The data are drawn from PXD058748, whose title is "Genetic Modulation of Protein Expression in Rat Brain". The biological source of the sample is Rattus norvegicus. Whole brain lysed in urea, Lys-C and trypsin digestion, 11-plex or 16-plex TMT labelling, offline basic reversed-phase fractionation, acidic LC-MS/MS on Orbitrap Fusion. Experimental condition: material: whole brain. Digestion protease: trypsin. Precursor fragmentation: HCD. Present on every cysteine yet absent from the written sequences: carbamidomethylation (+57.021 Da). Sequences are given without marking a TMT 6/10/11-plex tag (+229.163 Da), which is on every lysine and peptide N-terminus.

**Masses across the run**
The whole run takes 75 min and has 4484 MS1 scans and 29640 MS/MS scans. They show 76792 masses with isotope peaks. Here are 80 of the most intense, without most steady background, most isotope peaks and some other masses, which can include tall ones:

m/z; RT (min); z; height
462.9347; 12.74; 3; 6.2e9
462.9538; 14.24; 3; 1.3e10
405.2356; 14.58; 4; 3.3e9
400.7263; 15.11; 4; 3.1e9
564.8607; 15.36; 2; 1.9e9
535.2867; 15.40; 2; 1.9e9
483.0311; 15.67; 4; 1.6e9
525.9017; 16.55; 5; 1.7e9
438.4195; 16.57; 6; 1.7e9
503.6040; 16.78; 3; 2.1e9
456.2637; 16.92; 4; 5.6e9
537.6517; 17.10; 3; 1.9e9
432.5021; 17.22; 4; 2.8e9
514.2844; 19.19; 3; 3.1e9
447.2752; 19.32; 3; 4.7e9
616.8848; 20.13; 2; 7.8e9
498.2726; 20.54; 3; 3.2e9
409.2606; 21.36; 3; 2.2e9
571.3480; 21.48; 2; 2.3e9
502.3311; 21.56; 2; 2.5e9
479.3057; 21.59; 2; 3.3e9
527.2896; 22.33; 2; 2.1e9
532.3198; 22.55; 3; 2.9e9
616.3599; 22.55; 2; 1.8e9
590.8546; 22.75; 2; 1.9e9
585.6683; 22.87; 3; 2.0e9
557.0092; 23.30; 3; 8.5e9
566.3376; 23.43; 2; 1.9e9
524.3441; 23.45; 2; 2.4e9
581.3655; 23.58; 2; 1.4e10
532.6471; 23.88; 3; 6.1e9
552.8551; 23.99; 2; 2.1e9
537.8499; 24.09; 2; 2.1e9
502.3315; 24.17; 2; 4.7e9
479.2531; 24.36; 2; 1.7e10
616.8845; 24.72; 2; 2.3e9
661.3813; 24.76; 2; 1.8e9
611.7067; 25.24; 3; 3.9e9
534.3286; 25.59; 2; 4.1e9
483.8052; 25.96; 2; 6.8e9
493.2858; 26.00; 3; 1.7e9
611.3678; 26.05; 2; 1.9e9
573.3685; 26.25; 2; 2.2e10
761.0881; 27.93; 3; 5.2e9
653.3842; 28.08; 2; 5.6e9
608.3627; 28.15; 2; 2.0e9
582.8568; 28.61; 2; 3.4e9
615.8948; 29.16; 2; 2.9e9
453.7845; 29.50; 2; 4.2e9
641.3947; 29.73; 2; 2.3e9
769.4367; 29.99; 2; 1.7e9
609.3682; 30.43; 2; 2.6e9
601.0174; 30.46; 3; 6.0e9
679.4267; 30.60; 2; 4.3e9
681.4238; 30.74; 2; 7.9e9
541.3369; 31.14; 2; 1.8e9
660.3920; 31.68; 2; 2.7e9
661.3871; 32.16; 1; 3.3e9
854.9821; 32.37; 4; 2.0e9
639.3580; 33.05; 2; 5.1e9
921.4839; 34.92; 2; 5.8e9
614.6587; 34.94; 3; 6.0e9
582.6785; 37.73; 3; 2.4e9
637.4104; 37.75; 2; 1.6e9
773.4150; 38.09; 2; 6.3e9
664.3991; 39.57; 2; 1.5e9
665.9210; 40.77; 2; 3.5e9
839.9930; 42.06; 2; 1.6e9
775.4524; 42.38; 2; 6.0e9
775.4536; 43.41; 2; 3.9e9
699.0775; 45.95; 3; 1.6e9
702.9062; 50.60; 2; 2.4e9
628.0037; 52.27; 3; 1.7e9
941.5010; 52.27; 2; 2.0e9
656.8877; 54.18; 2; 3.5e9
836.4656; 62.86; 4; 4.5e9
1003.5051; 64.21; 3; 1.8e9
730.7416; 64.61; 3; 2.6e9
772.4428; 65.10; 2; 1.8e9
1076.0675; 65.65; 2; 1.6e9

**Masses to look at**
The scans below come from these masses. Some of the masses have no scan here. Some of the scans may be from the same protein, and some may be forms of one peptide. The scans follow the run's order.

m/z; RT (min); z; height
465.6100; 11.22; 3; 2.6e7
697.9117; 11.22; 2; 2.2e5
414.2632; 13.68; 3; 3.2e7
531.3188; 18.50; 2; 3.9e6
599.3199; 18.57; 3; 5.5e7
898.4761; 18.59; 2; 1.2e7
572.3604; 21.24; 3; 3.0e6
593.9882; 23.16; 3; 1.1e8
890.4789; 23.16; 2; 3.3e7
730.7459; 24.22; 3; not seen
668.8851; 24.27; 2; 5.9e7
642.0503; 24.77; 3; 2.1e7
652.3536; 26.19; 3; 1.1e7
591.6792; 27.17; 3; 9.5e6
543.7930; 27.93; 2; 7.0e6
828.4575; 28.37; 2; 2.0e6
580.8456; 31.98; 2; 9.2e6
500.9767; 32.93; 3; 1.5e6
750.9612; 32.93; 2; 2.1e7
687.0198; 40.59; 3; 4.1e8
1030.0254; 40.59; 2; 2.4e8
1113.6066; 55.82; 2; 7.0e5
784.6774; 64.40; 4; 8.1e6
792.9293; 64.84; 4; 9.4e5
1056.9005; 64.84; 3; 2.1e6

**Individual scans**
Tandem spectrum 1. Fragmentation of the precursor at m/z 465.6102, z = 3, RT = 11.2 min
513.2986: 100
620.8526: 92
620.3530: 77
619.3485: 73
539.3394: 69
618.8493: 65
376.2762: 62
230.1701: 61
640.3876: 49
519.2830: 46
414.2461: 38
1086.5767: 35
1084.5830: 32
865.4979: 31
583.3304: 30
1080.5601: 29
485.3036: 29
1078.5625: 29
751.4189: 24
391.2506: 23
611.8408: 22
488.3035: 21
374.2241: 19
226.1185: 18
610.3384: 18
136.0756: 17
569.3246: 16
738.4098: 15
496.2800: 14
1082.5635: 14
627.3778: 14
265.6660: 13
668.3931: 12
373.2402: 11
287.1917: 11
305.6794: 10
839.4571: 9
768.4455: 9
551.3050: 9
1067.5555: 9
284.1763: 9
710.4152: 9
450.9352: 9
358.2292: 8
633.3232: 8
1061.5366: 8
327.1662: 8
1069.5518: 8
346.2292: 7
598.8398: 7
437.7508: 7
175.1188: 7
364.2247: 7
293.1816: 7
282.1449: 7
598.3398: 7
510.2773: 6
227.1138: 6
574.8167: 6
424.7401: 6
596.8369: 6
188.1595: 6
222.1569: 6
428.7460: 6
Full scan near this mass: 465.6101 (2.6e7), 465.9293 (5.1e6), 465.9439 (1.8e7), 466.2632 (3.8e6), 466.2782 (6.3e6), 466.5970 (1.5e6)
Ranking:
1. GSRPQTYK | very strong, 99%
Protein: Immunoglobulin heavy constant epsilon (Ighm, A0A8I6APC0)
Peak identities: Imm-Y (136.0756), intact tag (230.1701), b3^2+ (265.6660), b1 (287.1917), b4-NH3^2+ (305.6794), internal-PQT (327.1662), a2 (346.2292), b2 (374.2241), y1 (376.2762), y5-NH3^2+ (424.7401), b6^2+ (428.7460), b7^2+ (510.2773), b3-NH3 (513.2986), y2 (539.3394), b4 (627.3778), y3 (640.3876), b5-NH3 (738.4098), y4-NH3 (751.4189), y4 (768.4455), b6-NH3 (839.4571), y5 (865.4979)

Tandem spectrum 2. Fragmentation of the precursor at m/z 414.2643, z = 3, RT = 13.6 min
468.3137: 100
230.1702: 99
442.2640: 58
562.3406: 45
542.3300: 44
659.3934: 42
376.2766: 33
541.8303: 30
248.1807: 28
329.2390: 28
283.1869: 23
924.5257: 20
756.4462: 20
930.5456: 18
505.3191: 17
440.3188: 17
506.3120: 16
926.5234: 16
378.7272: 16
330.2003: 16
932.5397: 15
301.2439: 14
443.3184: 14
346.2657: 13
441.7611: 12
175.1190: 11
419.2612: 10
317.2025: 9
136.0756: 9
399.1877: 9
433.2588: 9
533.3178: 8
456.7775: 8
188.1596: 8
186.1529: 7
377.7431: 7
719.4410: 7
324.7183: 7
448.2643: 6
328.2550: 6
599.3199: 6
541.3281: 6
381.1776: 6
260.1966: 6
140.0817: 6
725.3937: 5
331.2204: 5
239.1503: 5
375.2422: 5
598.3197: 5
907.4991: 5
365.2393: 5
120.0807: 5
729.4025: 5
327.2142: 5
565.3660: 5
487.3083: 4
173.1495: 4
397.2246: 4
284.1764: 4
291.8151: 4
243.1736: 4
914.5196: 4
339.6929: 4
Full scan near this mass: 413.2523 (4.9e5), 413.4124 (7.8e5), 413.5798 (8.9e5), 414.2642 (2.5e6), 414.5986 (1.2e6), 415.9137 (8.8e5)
Ranking:
1. VRPPGEK | very strong, 99%
Protein: Oligophrenin-1 (Ophn1, P0CAX5)
Peak identities: intact tag (230.1702), b2^2+ (243.1736), b3-NH3^2+ (283.1869), a1 (301.2439), b1 (329.2390), y4^2+ (330.2003), b4-H2O^2+ (331.2204), y1 (376.2766), y5^2+ (378.7272), internal-PPGE (381.1776), b6^2+ (433.2588), y6-NH3^2+ (448.2643), y6^2+ (456.7775), b2-NH3 (468.3137), y2-H2O (487.3083), y2 (505.3191), y3 (562.3406), b3-NH3 (565.3660), y4 (659.3934), b5-NH3 (719.4410), y5 (756.4462)

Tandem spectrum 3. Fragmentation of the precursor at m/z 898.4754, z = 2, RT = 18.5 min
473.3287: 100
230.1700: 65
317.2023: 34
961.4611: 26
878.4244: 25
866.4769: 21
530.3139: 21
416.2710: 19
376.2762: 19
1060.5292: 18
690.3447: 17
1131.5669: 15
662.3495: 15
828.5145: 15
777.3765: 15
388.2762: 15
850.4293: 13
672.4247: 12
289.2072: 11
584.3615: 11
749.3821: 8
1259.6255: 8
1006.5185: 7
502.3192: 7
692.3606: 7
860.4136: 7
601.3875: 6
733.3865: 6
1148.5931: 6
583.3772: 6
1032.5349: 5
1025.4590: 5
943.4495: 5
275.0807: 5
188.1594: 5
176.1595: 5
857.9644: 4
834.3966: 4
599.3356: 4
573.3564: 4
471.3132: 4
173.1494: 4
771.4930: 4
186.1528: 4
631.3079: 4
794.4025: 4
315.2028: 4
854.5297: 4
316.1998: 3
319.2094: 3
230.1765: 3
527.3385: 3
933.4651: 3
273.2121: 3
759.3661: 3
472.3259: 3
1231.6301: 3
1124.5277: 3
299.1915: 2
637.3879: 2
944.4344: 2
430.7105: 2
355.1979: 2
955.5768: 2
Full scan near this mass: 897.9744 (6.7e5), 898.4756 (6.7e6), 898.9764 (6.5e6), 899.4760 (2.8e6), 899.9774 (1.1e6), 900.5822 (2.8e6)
Ranking:
1. SVNCSTM[+15.9949]VAQPK | very strong, 99%
Protein: Septin (Septin7, A2VCW8)
Peak identities: intact tag (230.1700), internal-NC (275.0807), a1 (289.2072), b1 (317.2023), y1 (376.2762), a2 (388.2762), b2 (416.2710), y2 (473.3287), a3 (502.3192), b3 (530.3139), y3-H2O (583.3772), y3-NH3 (584.3615), y3 (601.3875), a4 (662.3495), y4 (672.4247), b4 (690.3447), a5 (749.3821), b5-H2O (759.3661), y5 (771.4930), b5 (777.3765), a6 (850.4293), y6-CH4SO (854.5297), b6-H2O (860.4136), precursor-CH4SO^2+ (866.4769), b6 (878.4244), y7-CH4SO (955.5768), b7-CH4SO (961.4611), b7 (1025.4590), b8-CH4SO (1060.5292), b8 (1124.5277), b9-CH4SO (1131.5669), b10-CH4SO (1259.6255)

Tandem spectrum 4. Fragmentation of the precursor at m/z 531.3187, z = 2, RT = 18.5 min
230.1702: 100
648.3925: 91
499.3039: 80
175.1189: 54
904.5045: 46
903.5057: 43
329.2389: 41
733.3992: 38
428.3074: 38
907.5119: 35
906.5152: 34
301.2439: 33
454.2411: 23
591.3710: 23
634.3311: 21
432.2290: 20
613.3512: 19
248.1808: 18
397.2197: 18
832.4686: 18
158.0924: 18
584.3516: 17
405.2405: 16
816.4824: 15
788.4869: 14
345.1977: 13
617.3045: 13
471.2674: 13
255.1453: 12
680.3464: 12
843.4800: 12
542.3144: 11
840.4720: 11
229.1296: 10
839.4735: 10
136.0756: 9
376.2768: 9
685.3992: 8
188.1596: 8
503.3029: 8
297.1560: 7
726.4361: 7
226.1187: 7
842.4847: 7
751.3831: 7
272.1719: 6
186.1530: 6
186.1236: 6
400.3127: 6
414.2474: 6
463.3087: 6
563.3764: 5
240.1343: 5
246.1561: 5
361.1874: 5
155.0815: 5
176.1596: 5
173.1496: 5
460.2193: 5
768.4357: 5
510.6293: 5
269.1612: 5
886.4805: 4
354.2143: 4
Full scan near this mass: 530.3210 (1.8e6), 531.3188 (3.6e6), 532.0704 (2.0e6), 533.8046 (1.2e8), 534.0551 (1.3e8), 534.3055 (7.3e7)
Ranking:
1. VVYGPAAR | very strong, 99%
Protein: Ectonucleotide pyrophosphatase/phosphodiesterase family member 1 (Enpp1, Q924C3)
Peak identities: Imm-Y (136.0756), internal-GP (155.0815), y1-NH3 (158.0924), y1 (175.1189), internal-GPA (226.1187), y2-NH3 (229.1296), intact tag (230.1702), internal-PAA (240.1343), y2 (246.1561), internal-GPAA (297.1560), a1 (301.2439), b1 (329.2389), y4-NH3 (397.2197), a2 (400.3127), y4 (414.2474), b2 (428.3074), y5-NH3 (454.2411), y5 (471.2674), a3 (563.3764), b3 (591.3710), y6-NH3 (617.3045), y6 (634.3311), b4 (648.3925), y7 (733.3992), a6 (788.4869), b6 (816.4824)

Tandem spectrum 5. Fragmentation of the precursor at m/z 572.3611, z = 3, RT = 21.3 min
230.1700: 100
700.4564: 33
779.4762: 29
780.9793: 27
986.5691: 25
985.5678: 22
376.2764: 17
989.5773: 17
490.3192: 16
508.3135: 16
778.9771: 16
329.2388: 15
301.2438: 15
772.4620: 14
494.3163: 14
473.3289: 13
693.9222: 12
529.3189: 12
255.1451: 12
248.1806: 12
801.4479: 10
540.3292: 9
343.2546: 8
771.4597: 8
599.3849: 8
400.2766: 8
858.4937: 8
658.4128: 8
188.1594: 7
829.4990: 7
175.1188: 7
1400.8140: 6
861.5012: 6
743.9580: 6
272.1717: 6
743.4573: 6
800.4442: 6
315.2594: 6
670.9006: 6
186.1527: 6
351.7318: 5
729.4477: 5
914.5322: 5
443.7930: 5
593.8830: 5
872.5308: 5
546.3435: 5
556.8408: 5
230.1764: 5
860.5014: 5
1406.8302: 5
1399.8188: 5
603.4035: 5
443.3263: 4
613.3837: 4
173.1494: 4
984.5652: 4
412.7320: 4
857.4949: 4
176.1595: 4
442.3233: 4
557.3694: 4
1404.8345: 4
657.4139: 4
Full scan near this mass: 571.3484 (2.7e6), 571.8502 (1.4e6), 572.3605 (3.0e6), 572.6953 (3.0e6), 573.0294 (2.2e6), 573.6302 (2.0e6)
Ranking:
1. VAEKEPINK | very strong, 99%
Protein: Active breakpoint cluster region-related protein (Abr, A0A0G2JTR4)
Peak identities: intact tag (230.1700), a1 (301.2438), b1 (329.2388), y1 (376.2764), b2 (400.2766), b4^2+ (443.7930), y2 (490.3192), b5^2+ (508.3135), b3 (529.3189), b6^2+ (556.8408), y6^2+ (593.8830), y3 (603.4035), b7^2+ (613.3837), y8^2+ (693.9222), y4 (700.4564), y5 (829.4990)

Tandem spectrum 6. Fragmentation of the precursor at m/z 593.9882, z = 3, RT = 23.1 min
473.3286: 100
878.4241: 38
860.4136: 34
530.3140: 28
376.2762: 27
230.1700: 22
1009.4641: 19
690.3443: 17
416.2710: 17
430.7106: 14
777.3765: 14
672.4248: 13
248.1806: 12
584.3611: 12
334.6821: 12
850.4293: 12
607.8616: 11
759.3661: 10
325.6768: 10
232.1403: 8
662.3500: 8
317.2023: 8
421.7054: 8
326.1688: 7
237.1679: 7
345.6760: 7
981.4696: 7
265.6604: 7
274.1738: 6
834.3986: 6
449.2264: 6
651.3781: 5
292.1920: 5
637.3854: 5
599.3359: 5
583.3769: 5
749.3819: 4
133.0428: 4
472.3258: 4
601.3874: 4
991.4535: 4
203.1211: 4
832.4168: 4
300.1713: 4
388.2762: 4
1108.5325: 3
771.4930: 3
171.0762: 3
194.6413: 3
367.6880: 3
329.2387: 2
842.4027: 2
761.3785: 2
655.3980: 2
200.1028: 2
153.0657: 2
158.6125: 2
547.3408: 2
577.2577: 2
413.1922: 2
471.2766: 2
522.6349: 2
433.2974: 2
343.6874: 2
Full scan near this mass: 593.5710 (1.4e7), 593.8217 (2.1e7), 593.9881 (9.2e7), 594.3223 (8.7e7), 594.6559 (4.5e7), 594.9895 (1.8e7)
Relative to scan 3, the neutral mass is about 15.99 Da lighter. Shared peaks include scan 3's b4, b5, b6, y1, y2, y3, y4 and y5. Shifted by that mass: that scan's b7 to 1009.4641, b8 to 1108.5325.
Ranking:
1. SVNCSTMVAQPK | very strong, 99%
Protein: Septin (Septin7, A2VCW8)
Peak identities: Imm-C(cam) (133.0428), internal-AQ (200.1028), intact tag (230.1700), y2^2+ (237.1679), b1 (317.2023), y1 (376.2762), a2 (388.2762), b2 (416.2710), y2 (473.3286), b3 (530.3140), y3-H2O (583.3769), y3-NH3 (584.3611), y3 (601.3874), y4-NH3 (655.3980), a4 (662.3500), y4 (672.4248), b4 (690.3443), a5 (749.3819), b5-H2O (759.3661), y5 (771.4930), b5 (777.3765), a6 (850.4293), b6-H2O (860.4136), b6 (878.4241), a7 (981.4696), b7-H2O (991.4535), b7 (1009.4641), b8 (1108.5325)

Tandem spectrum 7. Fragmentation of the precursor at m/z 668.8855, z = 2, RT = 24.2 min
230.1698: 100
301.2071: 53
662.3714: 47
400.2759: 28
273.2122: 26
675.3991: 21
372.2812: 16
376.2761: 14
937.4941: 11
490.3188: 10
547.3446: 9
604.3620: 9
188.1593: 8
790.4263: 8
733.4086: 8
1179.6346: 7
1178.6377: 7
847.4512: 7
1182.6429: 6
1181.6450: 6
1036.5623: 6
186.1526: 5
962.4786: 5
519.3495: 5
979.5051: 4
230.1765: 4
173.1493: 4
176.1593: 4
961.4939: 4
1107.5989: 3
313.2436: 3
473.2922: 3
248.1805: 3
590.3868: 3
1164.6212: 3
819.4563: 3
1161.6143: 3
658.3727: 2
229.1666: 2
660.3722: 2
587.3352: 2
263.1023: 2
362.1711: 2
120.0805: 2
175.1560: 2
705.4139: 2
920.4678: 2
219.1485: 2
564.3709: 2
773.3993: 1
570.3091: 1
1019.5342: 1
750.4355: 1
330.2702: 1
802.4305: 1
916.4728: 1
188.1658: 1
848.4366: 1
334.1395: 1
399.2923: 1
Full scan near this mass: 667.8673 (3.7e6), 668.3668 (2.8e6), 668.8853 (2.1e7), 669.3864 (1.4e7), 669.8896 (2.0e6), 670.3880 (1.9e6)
Ranking:
1. AVFDANNK | very strong, 99%
Protein: Active breakpoint cluster region-related protein (Abr, A0A0G2JTR4)
Peak identities: Imm-F (120.0805), intact tag (230.1698), internal-FD (263.1023), a1 (273.2122), b1 (301.2071), internal-FDA (334.1395), internal-VFD (362.1711), a2 (372.2812), y1 (376.2761), b2 (400.2759), y2-NH3 (473.2922), y2 (490.3188), a3 (519.3495), b3 (547.3446), y3-NH3 (587.3352), y3 (604.3620), y4-NH3 (658.3727), precursor-NH3^2+ (660.3722), b4 (662.3714), y4 (675.3991), a5 (705.4139), b5 (733.4086), y5-NH3 (773.3993), y5 (790.4263), a6 (819.4563), b6 (847.4512), y6-NH3 (920.4678), y6 (937.4941), b7 (961.4939), y7-NH3 (1019.5342), y7 (1036.5623)

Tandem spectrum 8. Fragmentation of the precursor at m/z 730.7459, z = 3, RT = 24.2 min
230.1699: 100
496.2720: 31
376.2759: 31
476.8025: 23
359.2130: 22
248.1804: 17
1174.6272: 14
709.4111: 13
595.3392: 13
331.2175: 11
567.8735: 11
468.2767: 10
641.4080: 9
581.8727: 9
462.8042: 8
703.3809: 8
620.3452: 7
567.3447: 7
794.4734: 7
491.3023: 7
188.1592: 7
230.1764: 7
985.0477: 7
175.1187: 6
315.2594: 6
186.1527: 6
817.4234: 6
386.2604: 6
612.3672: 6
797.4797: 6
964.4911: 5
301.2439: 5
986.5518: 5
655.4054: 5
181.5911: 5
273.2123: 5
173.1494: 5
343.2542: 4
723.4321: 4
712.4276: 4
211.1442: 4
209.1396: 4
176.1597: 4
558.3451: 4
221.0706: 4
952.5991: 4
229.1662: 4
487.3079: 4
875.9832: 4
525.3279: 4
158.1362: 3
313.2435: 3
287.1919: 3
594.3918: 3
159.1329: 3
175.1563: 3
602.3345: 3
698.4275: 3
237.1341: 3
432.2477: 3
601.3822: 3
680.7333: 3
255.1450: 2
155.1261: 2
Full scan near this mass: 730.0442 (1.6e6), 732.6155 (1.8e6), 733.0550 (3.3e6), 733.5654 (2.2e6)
Ranking:
1. EHVKPLFNM[+15.9949]EDK | very strong, 99%
Protein: Bleomycin hydrolase (Blmh, P70645)
Peak identities: intact tag (230.1699), a1 (331.2175), b1 (359.2130), y1 (376.2759), a2 (468.2767), b4^2+ (476.8025), y2 (491.3023), b2 (496.2720), b5^2+ (525.3279), a3 (567.3447), b6^2+ (581.8727), internal-HVK (594.3918), b3 (595.3392), y3-H2O (602.3345), y3 (620.3452), b7^2+ (655.4054), y4-CH4SO (703.3809), precursor-CH4SO^3+ (709.4111), b8^2+ (712.4276), y5-CH4SO (817.4234), b4 (952.5991), y6-CH4SO (964.4911), y8-CH4SO (1174.6272)

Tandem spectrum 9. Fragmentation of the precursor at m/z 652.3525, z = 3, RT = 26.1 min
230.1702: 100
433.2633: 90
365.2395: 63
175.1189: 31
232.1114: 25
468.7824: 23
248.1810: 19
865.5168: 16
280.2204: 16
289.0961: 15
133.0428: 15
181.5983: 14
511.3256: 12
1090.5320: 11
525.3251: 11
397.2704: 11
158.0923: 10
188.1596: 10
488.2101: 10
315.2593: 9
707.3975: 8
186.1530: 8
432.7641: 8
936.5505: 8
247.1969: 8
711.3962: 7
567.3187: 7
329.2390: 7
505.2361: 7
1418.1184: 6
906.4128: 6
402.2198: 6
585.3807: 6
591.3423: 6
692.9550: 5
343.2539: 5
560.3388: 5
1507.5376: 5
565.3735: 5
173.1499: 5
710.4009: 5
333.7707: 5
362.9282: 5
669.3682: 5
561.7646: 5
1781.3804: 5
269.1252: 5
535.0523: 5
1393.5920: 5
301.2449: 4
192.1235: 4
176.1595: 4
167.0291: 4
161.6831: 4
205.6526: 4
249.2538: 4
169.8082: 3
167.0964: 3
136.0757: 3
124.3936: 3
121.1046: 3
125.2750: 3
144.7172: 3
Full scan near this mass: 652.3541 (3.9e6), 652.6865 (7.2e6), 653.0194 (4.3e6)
Ranking:
1. KYDAICQINSER | very strong, 99%
Protein: Dystonin (Dst, A0A8I5ZQD4)
Peak identities: Imm-C(cam) (133.0428), Imm-Y (136.0757), y1-NH3 (158.0923), y1 (175.1189), intact tag (230.1702), b3^2+ (433.2633), b4^2+ (468.7824), y4-NH3 (488.2101), y4 (505.2361), b5^2+ (525.3251), b7^2+ (669.3682), b3 (865.5168), y7 (906.4128), b4 (936.5505), y9 (1090.5320)

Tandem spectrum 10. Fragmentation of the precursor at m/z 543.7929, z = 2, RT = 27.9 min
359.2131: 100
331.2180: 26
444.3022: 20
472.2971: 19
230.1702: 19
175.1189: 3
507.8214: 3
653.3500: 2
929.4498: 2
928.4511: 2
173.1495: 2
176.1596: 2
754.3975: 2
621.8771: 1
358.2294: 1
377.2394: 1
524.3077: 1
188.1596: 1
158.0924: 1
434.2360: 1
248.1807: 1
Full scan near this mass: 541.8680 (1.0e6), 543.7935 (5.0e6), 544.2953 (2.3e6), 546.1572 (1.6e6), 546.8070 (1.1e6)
Ranking:
1. FFETASR | strong, 90%
Protein: Oligophrenin-1 (Ophn1, P0CAX5)
Peak identities: y1-NH3 (158.0924), y1 (175.1189), intact tag (230.1702), b1 (377.2394), y4 (434.2360), b2 (524.3077), b3 (653.3500), b4 (754.3975)

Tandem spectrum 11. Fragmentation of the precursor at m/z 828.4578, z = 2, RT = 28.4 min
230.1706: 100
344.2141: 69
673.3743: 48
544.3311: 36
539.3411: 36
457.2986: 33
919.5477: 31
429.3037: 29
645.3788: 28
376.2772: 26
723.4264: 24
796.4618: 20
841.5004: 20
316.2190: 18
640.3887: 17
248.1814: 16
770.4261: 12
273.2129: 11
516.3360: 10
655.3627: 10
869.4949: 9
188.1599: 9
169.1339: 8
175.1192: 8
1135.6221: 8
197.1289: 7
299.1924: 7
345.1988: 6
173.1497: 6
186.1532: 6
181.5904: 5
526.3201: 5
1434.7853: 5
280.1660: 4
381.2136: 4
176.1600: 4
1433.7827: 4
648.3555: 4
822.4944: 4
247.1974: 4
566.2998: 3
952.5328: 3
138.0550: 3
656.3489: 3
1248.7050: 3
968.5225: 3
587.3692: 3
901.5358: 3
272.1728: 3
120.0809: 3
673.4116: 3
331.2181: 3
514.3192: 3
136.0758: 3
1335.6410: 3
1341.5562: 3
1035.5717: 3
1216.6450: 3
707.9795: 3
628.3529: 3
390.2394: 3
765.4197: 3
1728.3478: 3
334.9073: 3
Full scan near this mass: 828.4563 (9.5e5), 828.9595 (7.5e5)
Ranking:
1. NLSEPVM[+15.9949]TYK | very strong, 99%
Protein: Oligophrenin-1 (Ophn1, P0CAX5)
Peak identities: Imm-Y (136.0758), internal-PV-CO (169.1339), internal-PV (197.1289), intact tag (230.1706), a1 (316.2190), b1 (344.2141), y1 (376.2772), a2 (429.3037), b2 (457.2986), a3 (516.3360), b3-H2O (526.3201), y2 (539.3411), b3 (544.3311), y3 (640.3887), a4 (645.3788), b4-H2O (655.3627), b4-NH3 (656.3489), b4 (673.3743), y4-CH4SO (723.4264), b5 (770.4261), precursor-CH4SO^2+ (796.4618), y5-CH4SO (822.4944), a6 (841.5004), b6 (869.4949), y6-CH4SO (919.5477), b7-CH4SO (952.5328), y8-CH4SO (1135.6221), b9-CH4SO (1216.6450), y9-CH4SO (1248.7050)

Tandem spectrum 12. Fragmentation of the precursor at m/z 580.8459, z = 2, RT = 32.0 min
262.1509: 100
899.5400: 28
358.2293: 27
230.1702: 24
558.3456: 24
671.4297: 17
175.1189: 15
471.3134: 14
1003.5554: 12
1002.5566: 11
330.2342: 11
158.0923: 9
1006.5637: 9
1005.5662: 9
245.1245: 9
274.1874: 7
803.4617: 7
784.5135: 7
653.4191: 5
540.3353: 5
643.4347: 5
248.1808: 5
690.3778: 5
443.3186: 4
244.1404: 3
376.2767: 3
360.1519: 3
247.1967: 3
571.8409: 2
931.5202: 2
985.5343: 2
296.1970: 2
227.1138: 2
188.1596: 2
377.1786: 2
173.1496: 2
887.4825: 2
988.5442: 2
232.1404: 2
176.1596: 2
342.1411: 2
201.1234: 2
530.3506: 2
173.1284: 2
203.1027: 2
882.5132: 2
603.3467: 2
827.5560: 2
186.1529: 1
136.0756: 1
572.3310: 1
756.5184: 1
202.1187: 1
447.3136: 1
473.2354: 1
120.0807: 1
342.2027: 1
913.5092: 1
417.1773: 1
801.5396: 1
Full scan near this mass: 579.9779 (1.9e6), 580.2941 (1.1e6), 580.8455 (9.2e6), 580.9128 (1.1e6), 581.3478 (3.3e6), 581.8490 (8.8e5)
Ranking:
1. QLSLLDSR | very strong, 99%
Protein: Dystonin (Dst, A0A8I5ZQD4)
Peak identities: y1-NH3 (158.0923), internal-LS-CO (173.1284), y1 (175.1189), internal-LS (201.1234), intact tag (230.1702), y2-H2O (244.1404), y2-NH3 (245.1245), y2 (262.1509), a1 (330.2342), internal-LLD (342.2027), b1 (358.2293), y3-NH3 (360.1519), y3 (377.1786), a2 (443.3186), b2 (471.3134), y4-NH3 (473.2354), a3 (530.3506), b3-H2O (540.3353), b3 (558.3456), precursor-H2O^2+ (571.8409), precursor-NH3^2+ (572.3310), y5 (603.3467), a4 (643.4347), b4-H2O (653.4191), b4 (671.4297), y6 (690.3778), a5 (756.5184), b5 (784.5135), y7 (803.4617), b6-NH3 (882.5132), b6 (899.5400)

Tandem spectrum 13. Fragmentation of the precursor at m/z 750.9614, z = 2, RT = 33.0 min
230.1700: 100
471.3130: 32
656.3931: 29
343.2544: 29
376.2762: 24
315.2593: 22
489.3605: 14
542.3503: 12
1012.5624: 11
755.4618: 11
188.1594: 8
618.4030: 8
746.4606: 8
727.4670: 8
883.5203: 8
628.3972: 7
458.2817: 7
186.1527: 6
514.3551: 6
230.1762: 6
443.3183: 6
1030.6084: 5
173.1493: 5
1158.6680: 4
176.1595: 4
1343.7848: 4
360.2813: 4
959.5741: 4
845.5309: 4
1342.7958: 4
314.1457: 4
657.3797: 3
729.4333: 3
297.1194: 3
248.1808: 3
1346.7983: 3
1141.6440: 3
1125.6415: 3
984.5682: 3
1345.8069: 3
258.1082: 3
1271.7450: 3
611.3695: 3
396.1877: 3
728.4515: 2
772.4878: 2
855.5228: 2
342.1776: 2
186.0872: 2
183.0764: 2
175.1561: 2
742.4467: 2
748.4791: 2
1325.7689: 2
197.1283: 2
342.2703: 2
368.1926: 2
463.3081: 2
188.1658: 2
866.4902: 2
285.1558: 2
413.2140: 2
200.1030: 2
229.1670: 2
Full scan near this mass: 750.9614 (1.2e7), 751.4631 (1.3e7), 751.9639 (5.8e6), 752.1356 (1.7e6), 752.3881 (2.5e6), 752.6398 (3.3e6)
Ranking:
1. LQANVQELK | very strong, 99%
Protein: Dystonin (Dst, A0A8I5ZQD4)
Peak identities: internal-AN (186.0872), internal-QA (200.1030), intact tag (230.1700), internal-QE (258.1082), internal-ANV (285.1558), internal-QAN (314.1457), a1 (315.2593), internal-NVQ (342.1776), b1 (343.2544), y1 (376.2762), internal-QANV (413.2140), a2 (443.3183), b2 (471.3130), y2 (489.3605), a3 (514.3551), b3 (542.3503), y3 (618.4030), a4 (628.3972), b4 (656.3931), a5 (727.4670), y4-H2O (728.4515), y4-NH3 (729.4333), precursor-NH3^2+ (742.4467), y4 (746.4606), b5 (755.4618), y5 (845.5309), a6 (855.5228), b6-NH3 (866.4902), b6 (883.5203), y6 (959.5741), a7 (984.5682), b7 (1012.5624), y7 (1030.6084), b8 (1125.6415), y8-NH3 (1141.6440), y8 (1158.6680)

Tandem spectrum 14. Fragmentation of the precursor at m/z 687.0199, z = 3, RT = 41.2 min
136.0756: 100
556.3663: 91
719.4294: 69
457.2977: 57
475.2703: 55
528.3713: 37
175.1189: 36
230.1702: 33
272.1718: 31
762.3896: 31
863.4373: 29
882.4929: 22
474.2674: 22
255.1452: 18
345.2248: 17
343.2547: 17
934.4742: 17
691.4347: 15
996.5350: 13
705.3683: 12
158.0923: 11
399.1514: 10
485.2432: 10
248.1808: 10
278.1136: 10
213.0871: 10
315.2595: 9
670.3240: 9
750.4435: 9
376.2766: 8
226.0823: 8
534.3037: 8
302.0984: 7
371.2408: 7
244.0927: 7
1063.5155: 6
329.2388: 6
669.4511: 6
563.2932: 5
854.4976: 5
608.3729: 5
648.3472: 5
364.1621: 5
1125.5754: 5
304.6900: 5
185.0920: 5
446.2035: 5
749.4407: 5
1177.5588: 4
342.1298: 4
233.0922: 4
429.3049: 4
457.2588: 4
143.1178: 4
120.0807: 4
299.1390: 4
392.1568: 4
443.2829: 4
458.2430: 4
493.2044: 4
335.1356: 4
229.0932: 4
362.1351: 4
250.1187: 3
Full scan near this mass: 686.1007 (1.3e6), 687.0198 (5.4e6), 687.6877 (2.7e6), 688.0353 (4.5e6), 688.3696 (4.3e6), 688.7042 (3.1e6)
Ranking:
1. INVYYNEATGGNYVPR | very strong, 99%
Protein: a variant or close relative of Tubulin beta-4B chain (Tubb4b, Q6P9T8)
Peak identities: Imm-Y (136.0756), y1-NH3 (158.0923), y1 (175.1189), internal-NE-H2O (226.0823), internal-GGN (229.0932), intact tag (230.1702), internal-NE (244.0927), internal-YN-CO (250.1187), y2-NH3 (255.1452), y2 (272.1718), internal-YN (278.1136), a1 (315.2595), internal-GNY (335.1356), b1 (343.2547), y3 (371.2408), internal-GGNY (392.1568), a2 (429.3049), b2 (457.2977), a3 (528.3713), y4 (534.3037), b3 (556.3663), y5 (648.3472), a4 (691.4347), y6 (705.3683), b4 (719.4294), y7 (762.3896), a5 (854.4976), y8 (863.4373), b5 (882.4929), y9 (934.4742), b6 (996.5350), y10 (1063.5155), b7 (1125.5754), y11 (1177.5588)

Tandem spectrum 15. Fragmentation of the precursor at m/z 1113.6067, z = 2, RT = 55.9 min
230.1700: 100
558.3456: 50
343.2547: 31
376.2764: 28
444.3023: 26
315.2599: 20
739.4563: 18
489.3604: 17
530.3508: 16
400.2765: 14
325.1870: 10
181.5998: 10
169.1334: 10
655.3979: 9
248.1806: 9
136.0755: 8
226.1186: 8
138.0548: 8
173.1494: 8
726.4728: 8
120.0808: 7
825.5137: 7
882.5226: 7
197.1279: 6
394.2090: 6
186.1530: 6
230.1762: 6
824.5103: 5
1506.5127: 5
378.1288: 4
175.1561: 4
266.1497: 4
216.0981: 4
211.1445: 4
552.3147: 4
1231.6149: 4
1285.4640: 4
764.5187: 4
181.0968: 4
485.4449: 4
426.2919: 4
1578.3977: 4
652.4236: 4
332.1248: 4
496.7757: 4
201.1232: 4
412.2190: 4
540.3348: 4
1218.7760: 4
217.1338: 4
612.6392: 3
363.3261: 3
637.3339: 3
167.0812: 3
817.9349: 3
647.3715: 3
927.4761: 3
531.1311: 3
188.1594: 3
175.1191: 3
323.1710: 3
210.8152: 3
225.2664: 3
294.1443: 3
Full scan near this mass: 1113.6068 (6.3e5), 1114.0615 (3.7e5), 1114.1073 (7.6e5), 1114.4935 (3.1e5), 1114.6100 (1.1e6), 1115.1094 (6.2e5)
Ranking:
1. LTNPVQLDDFDSYIK | very strong, 99%
Protein: Receptor-type tyrosine-protein phosphatase O (Ptpro, A0A8I6AS38)
Peak identities: Imm-F (120.0808), Imm-Y (136.0755), internal-PV-CO (169.1334), internal-PV (197.1279), internal-TN (216.0981), intact tag (230.1700), a1 (315.2599), internal-PVQ (325.1870), b1 (343.2547), y1 (376.2764), internal-DDF (378.1288), internal-TNPV (412.2190), b2-H2O (426.2919), b2 (444.3023), y2 (489.3604), a3 (530.3508), b3-H2O (540.3348), b3 (558.3456), y3 (652.4236), b4 (655.3979), y4 (739.4563), b6 (882.5226), y8 (1231.6149)

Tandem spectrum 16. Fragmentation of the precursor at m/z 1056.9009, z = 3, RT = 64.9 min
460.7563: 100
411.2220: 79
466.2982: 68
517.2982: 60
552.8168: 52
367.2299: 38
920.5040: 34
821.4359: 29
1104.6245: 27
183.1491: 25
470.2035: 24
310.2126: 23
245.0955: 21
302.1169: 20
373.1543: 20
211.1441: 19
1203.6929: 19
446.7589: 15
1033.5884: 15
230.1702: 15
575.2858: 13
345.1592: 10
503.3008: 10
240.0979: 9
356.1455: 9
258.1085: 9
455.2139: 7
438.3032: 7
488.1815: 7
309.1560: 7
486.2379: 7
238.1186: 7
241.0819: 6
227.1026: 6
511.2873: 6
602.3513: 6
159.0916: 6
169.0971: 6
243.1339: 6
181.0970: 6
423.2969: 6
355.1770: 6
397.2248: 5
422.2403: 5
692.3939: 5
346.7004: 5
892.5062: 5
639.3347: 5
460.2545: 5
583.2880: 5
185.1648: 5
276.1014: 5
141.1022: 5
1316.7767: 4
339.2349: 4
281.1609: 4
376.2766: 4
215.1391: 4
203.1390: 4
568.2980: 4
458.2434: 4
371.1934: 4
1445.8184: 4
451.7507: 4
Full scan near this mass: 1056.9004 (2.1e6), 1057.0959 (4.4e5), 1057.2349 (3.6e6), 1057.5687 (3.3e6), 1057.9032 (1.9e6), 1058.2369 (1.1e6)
Ranking:
1. HVPEEVLAVLEQEPIVLPAWDPM[+15.9949]GALA | strong, 90%
Protein: Bleomycin hydrolase (Blmh, P70645)
Peak identities: internal-PA-CO (141.1022), Imm-W (159.0916), internal-PA (169.0971), internal-PI-CO (183.1491), y2 (203.1390), internal-PI (211.1441), internal-LE-CO (215.1391), internal-PE (227.1026), intact tag (230.1702), internal-EQ-H2O (240.0979), internal-LE (243.1339), internal-PM[+15.9949] (245.0955), internal-EQ (258.1085), internal-M[+15.9949]GA (276.1014), internal-PM[+15.9949]G (302.1169), internal-PIV (310.2126), a1 (339.2349), b4^2+ (346.7004), internal-PAW (355.1770), internal-PEE (356.1455), b1 (367.2299), internal-LEQ (371.1934), internal-PM[+15.9949]GA (373.1543), b5^2+ (411.2220), internal-PIVL (423.2969), a2 (438.3032), b6-H2O^2+ (451.7507), internal-VPEE (455.2139), b6^2+ (460.7563), b2 (466.2982), internal-PAWD (470.2035), internal-PM[+15.9949]GAL (486.2379), y6-CH4SO (511.2873), b7^2+ (517.2982), b8^2+ (552.8168), internal-PEEVL (568.2980), y6 (575.2858), b9^2+ (602.3513), internal-PEEVLA (639.3347), b4 (692.3939), b5 (821.4359), a6 (892.5062), b6 (920.5040), b7 (1033.5884), b8 (1104.6245), b9 (1203.6929), b10 (1316.7767), b11 (1445.8184)

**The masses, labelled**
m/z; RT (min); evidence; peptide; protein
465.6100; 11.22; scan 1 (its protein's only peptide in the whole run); GSRPQTYK; Ighm (rests on one peptide)
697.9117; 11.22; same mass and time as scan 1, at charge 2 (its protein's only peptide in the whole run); GSRPQTYK; Ighm (rests on one peptide)
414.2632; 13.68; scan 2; VRPPGEK; Ophn1
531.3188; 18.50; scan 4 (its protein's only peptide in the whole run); VVYGPAAR; Enpp1 (rests on one peptide)
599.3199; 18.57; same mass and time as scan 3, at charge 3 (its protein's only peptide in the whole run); SVNCSTM[+15.9949]VAQPK; Septin7 (rests on one peptide)
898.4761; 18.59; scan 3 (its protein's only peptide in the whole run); SVNCSTM[+15.9949]VAQPK; Septin7 (rests on one peptide)
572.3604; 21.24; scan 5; VAEKEPINK; Abr
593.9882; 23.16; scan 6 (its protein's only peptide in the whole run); SVNCSTMVAQPK; Septin7 (rests on one peptide)
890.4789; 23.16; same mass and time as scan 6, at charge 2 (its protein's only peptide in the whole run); SVNCSTMVAQPK; Septin7 (rests on one peptide)
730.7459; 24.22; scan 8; EHVKPLFNM[+15.9949]EDK; Blmh
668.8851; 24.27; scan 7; AVFDANNK; Abr
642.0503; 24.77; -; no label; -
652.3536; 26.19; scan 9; KYDAICQINSER; Dst
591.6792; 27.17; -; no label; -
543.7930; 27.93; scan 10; FFETASR; Ophn1
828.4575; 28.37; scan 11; NLSEPVM[+15.9949]TYK; Ophn1
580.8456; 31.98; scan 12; QLSLLDSR; Dst
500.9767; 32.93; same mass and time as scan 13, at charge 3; LQANVQELK; Dst
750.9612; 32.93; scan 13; LQANVQELK; Dst
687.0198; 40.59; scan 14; INVYYNEATGGNYVPR; a variant or close relative of Tubb4b
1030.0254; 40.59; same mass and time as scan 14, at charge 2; INVYYNEATGGNYVPR; a variant or close relative of Tubb4b
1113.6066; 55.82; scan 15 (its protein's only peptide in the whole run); LTNPVQLDDFDSYIK; Ptpro (rests on one peptide)
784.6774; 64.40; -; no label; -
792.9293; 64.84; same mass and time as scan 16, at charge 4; HVPEEVLAVLEQEPIVLPAWDPM[+15.9949]GALA; Blmh
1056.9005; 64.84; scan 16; HVPEEVLAVLEQEPIVLPAWDPM[+15.9949]GALA; Blmh

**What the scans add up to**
- Scans 2, 10 and 11: 3 peptides of Oligophrenin-1 (Ophn1, P0CAX5). These scans cover residues 455-464, 728-734 and 782-788 of its 802 residues.
- Scans 5 and 7: 2 peptides of Active breakpoint cluster region-related protein (Abr, A0A0G2JTR4). These scans cover residues 696-703 and 782-790 of its 859 residues.
- Scans 8 and 16: 2 peptides of Bleomycin hydrolase (Blmh, P70645). These scans cover residues 256-267 and 428-454 of its 454 residues.
- Scans 9, 12 and 13: 3 peptides of Dystonin (Dst, A0A8I5ZQD4). These scans cover residues 3981-3989, 5567-5574 and 6010-6021 of its 7701 residues.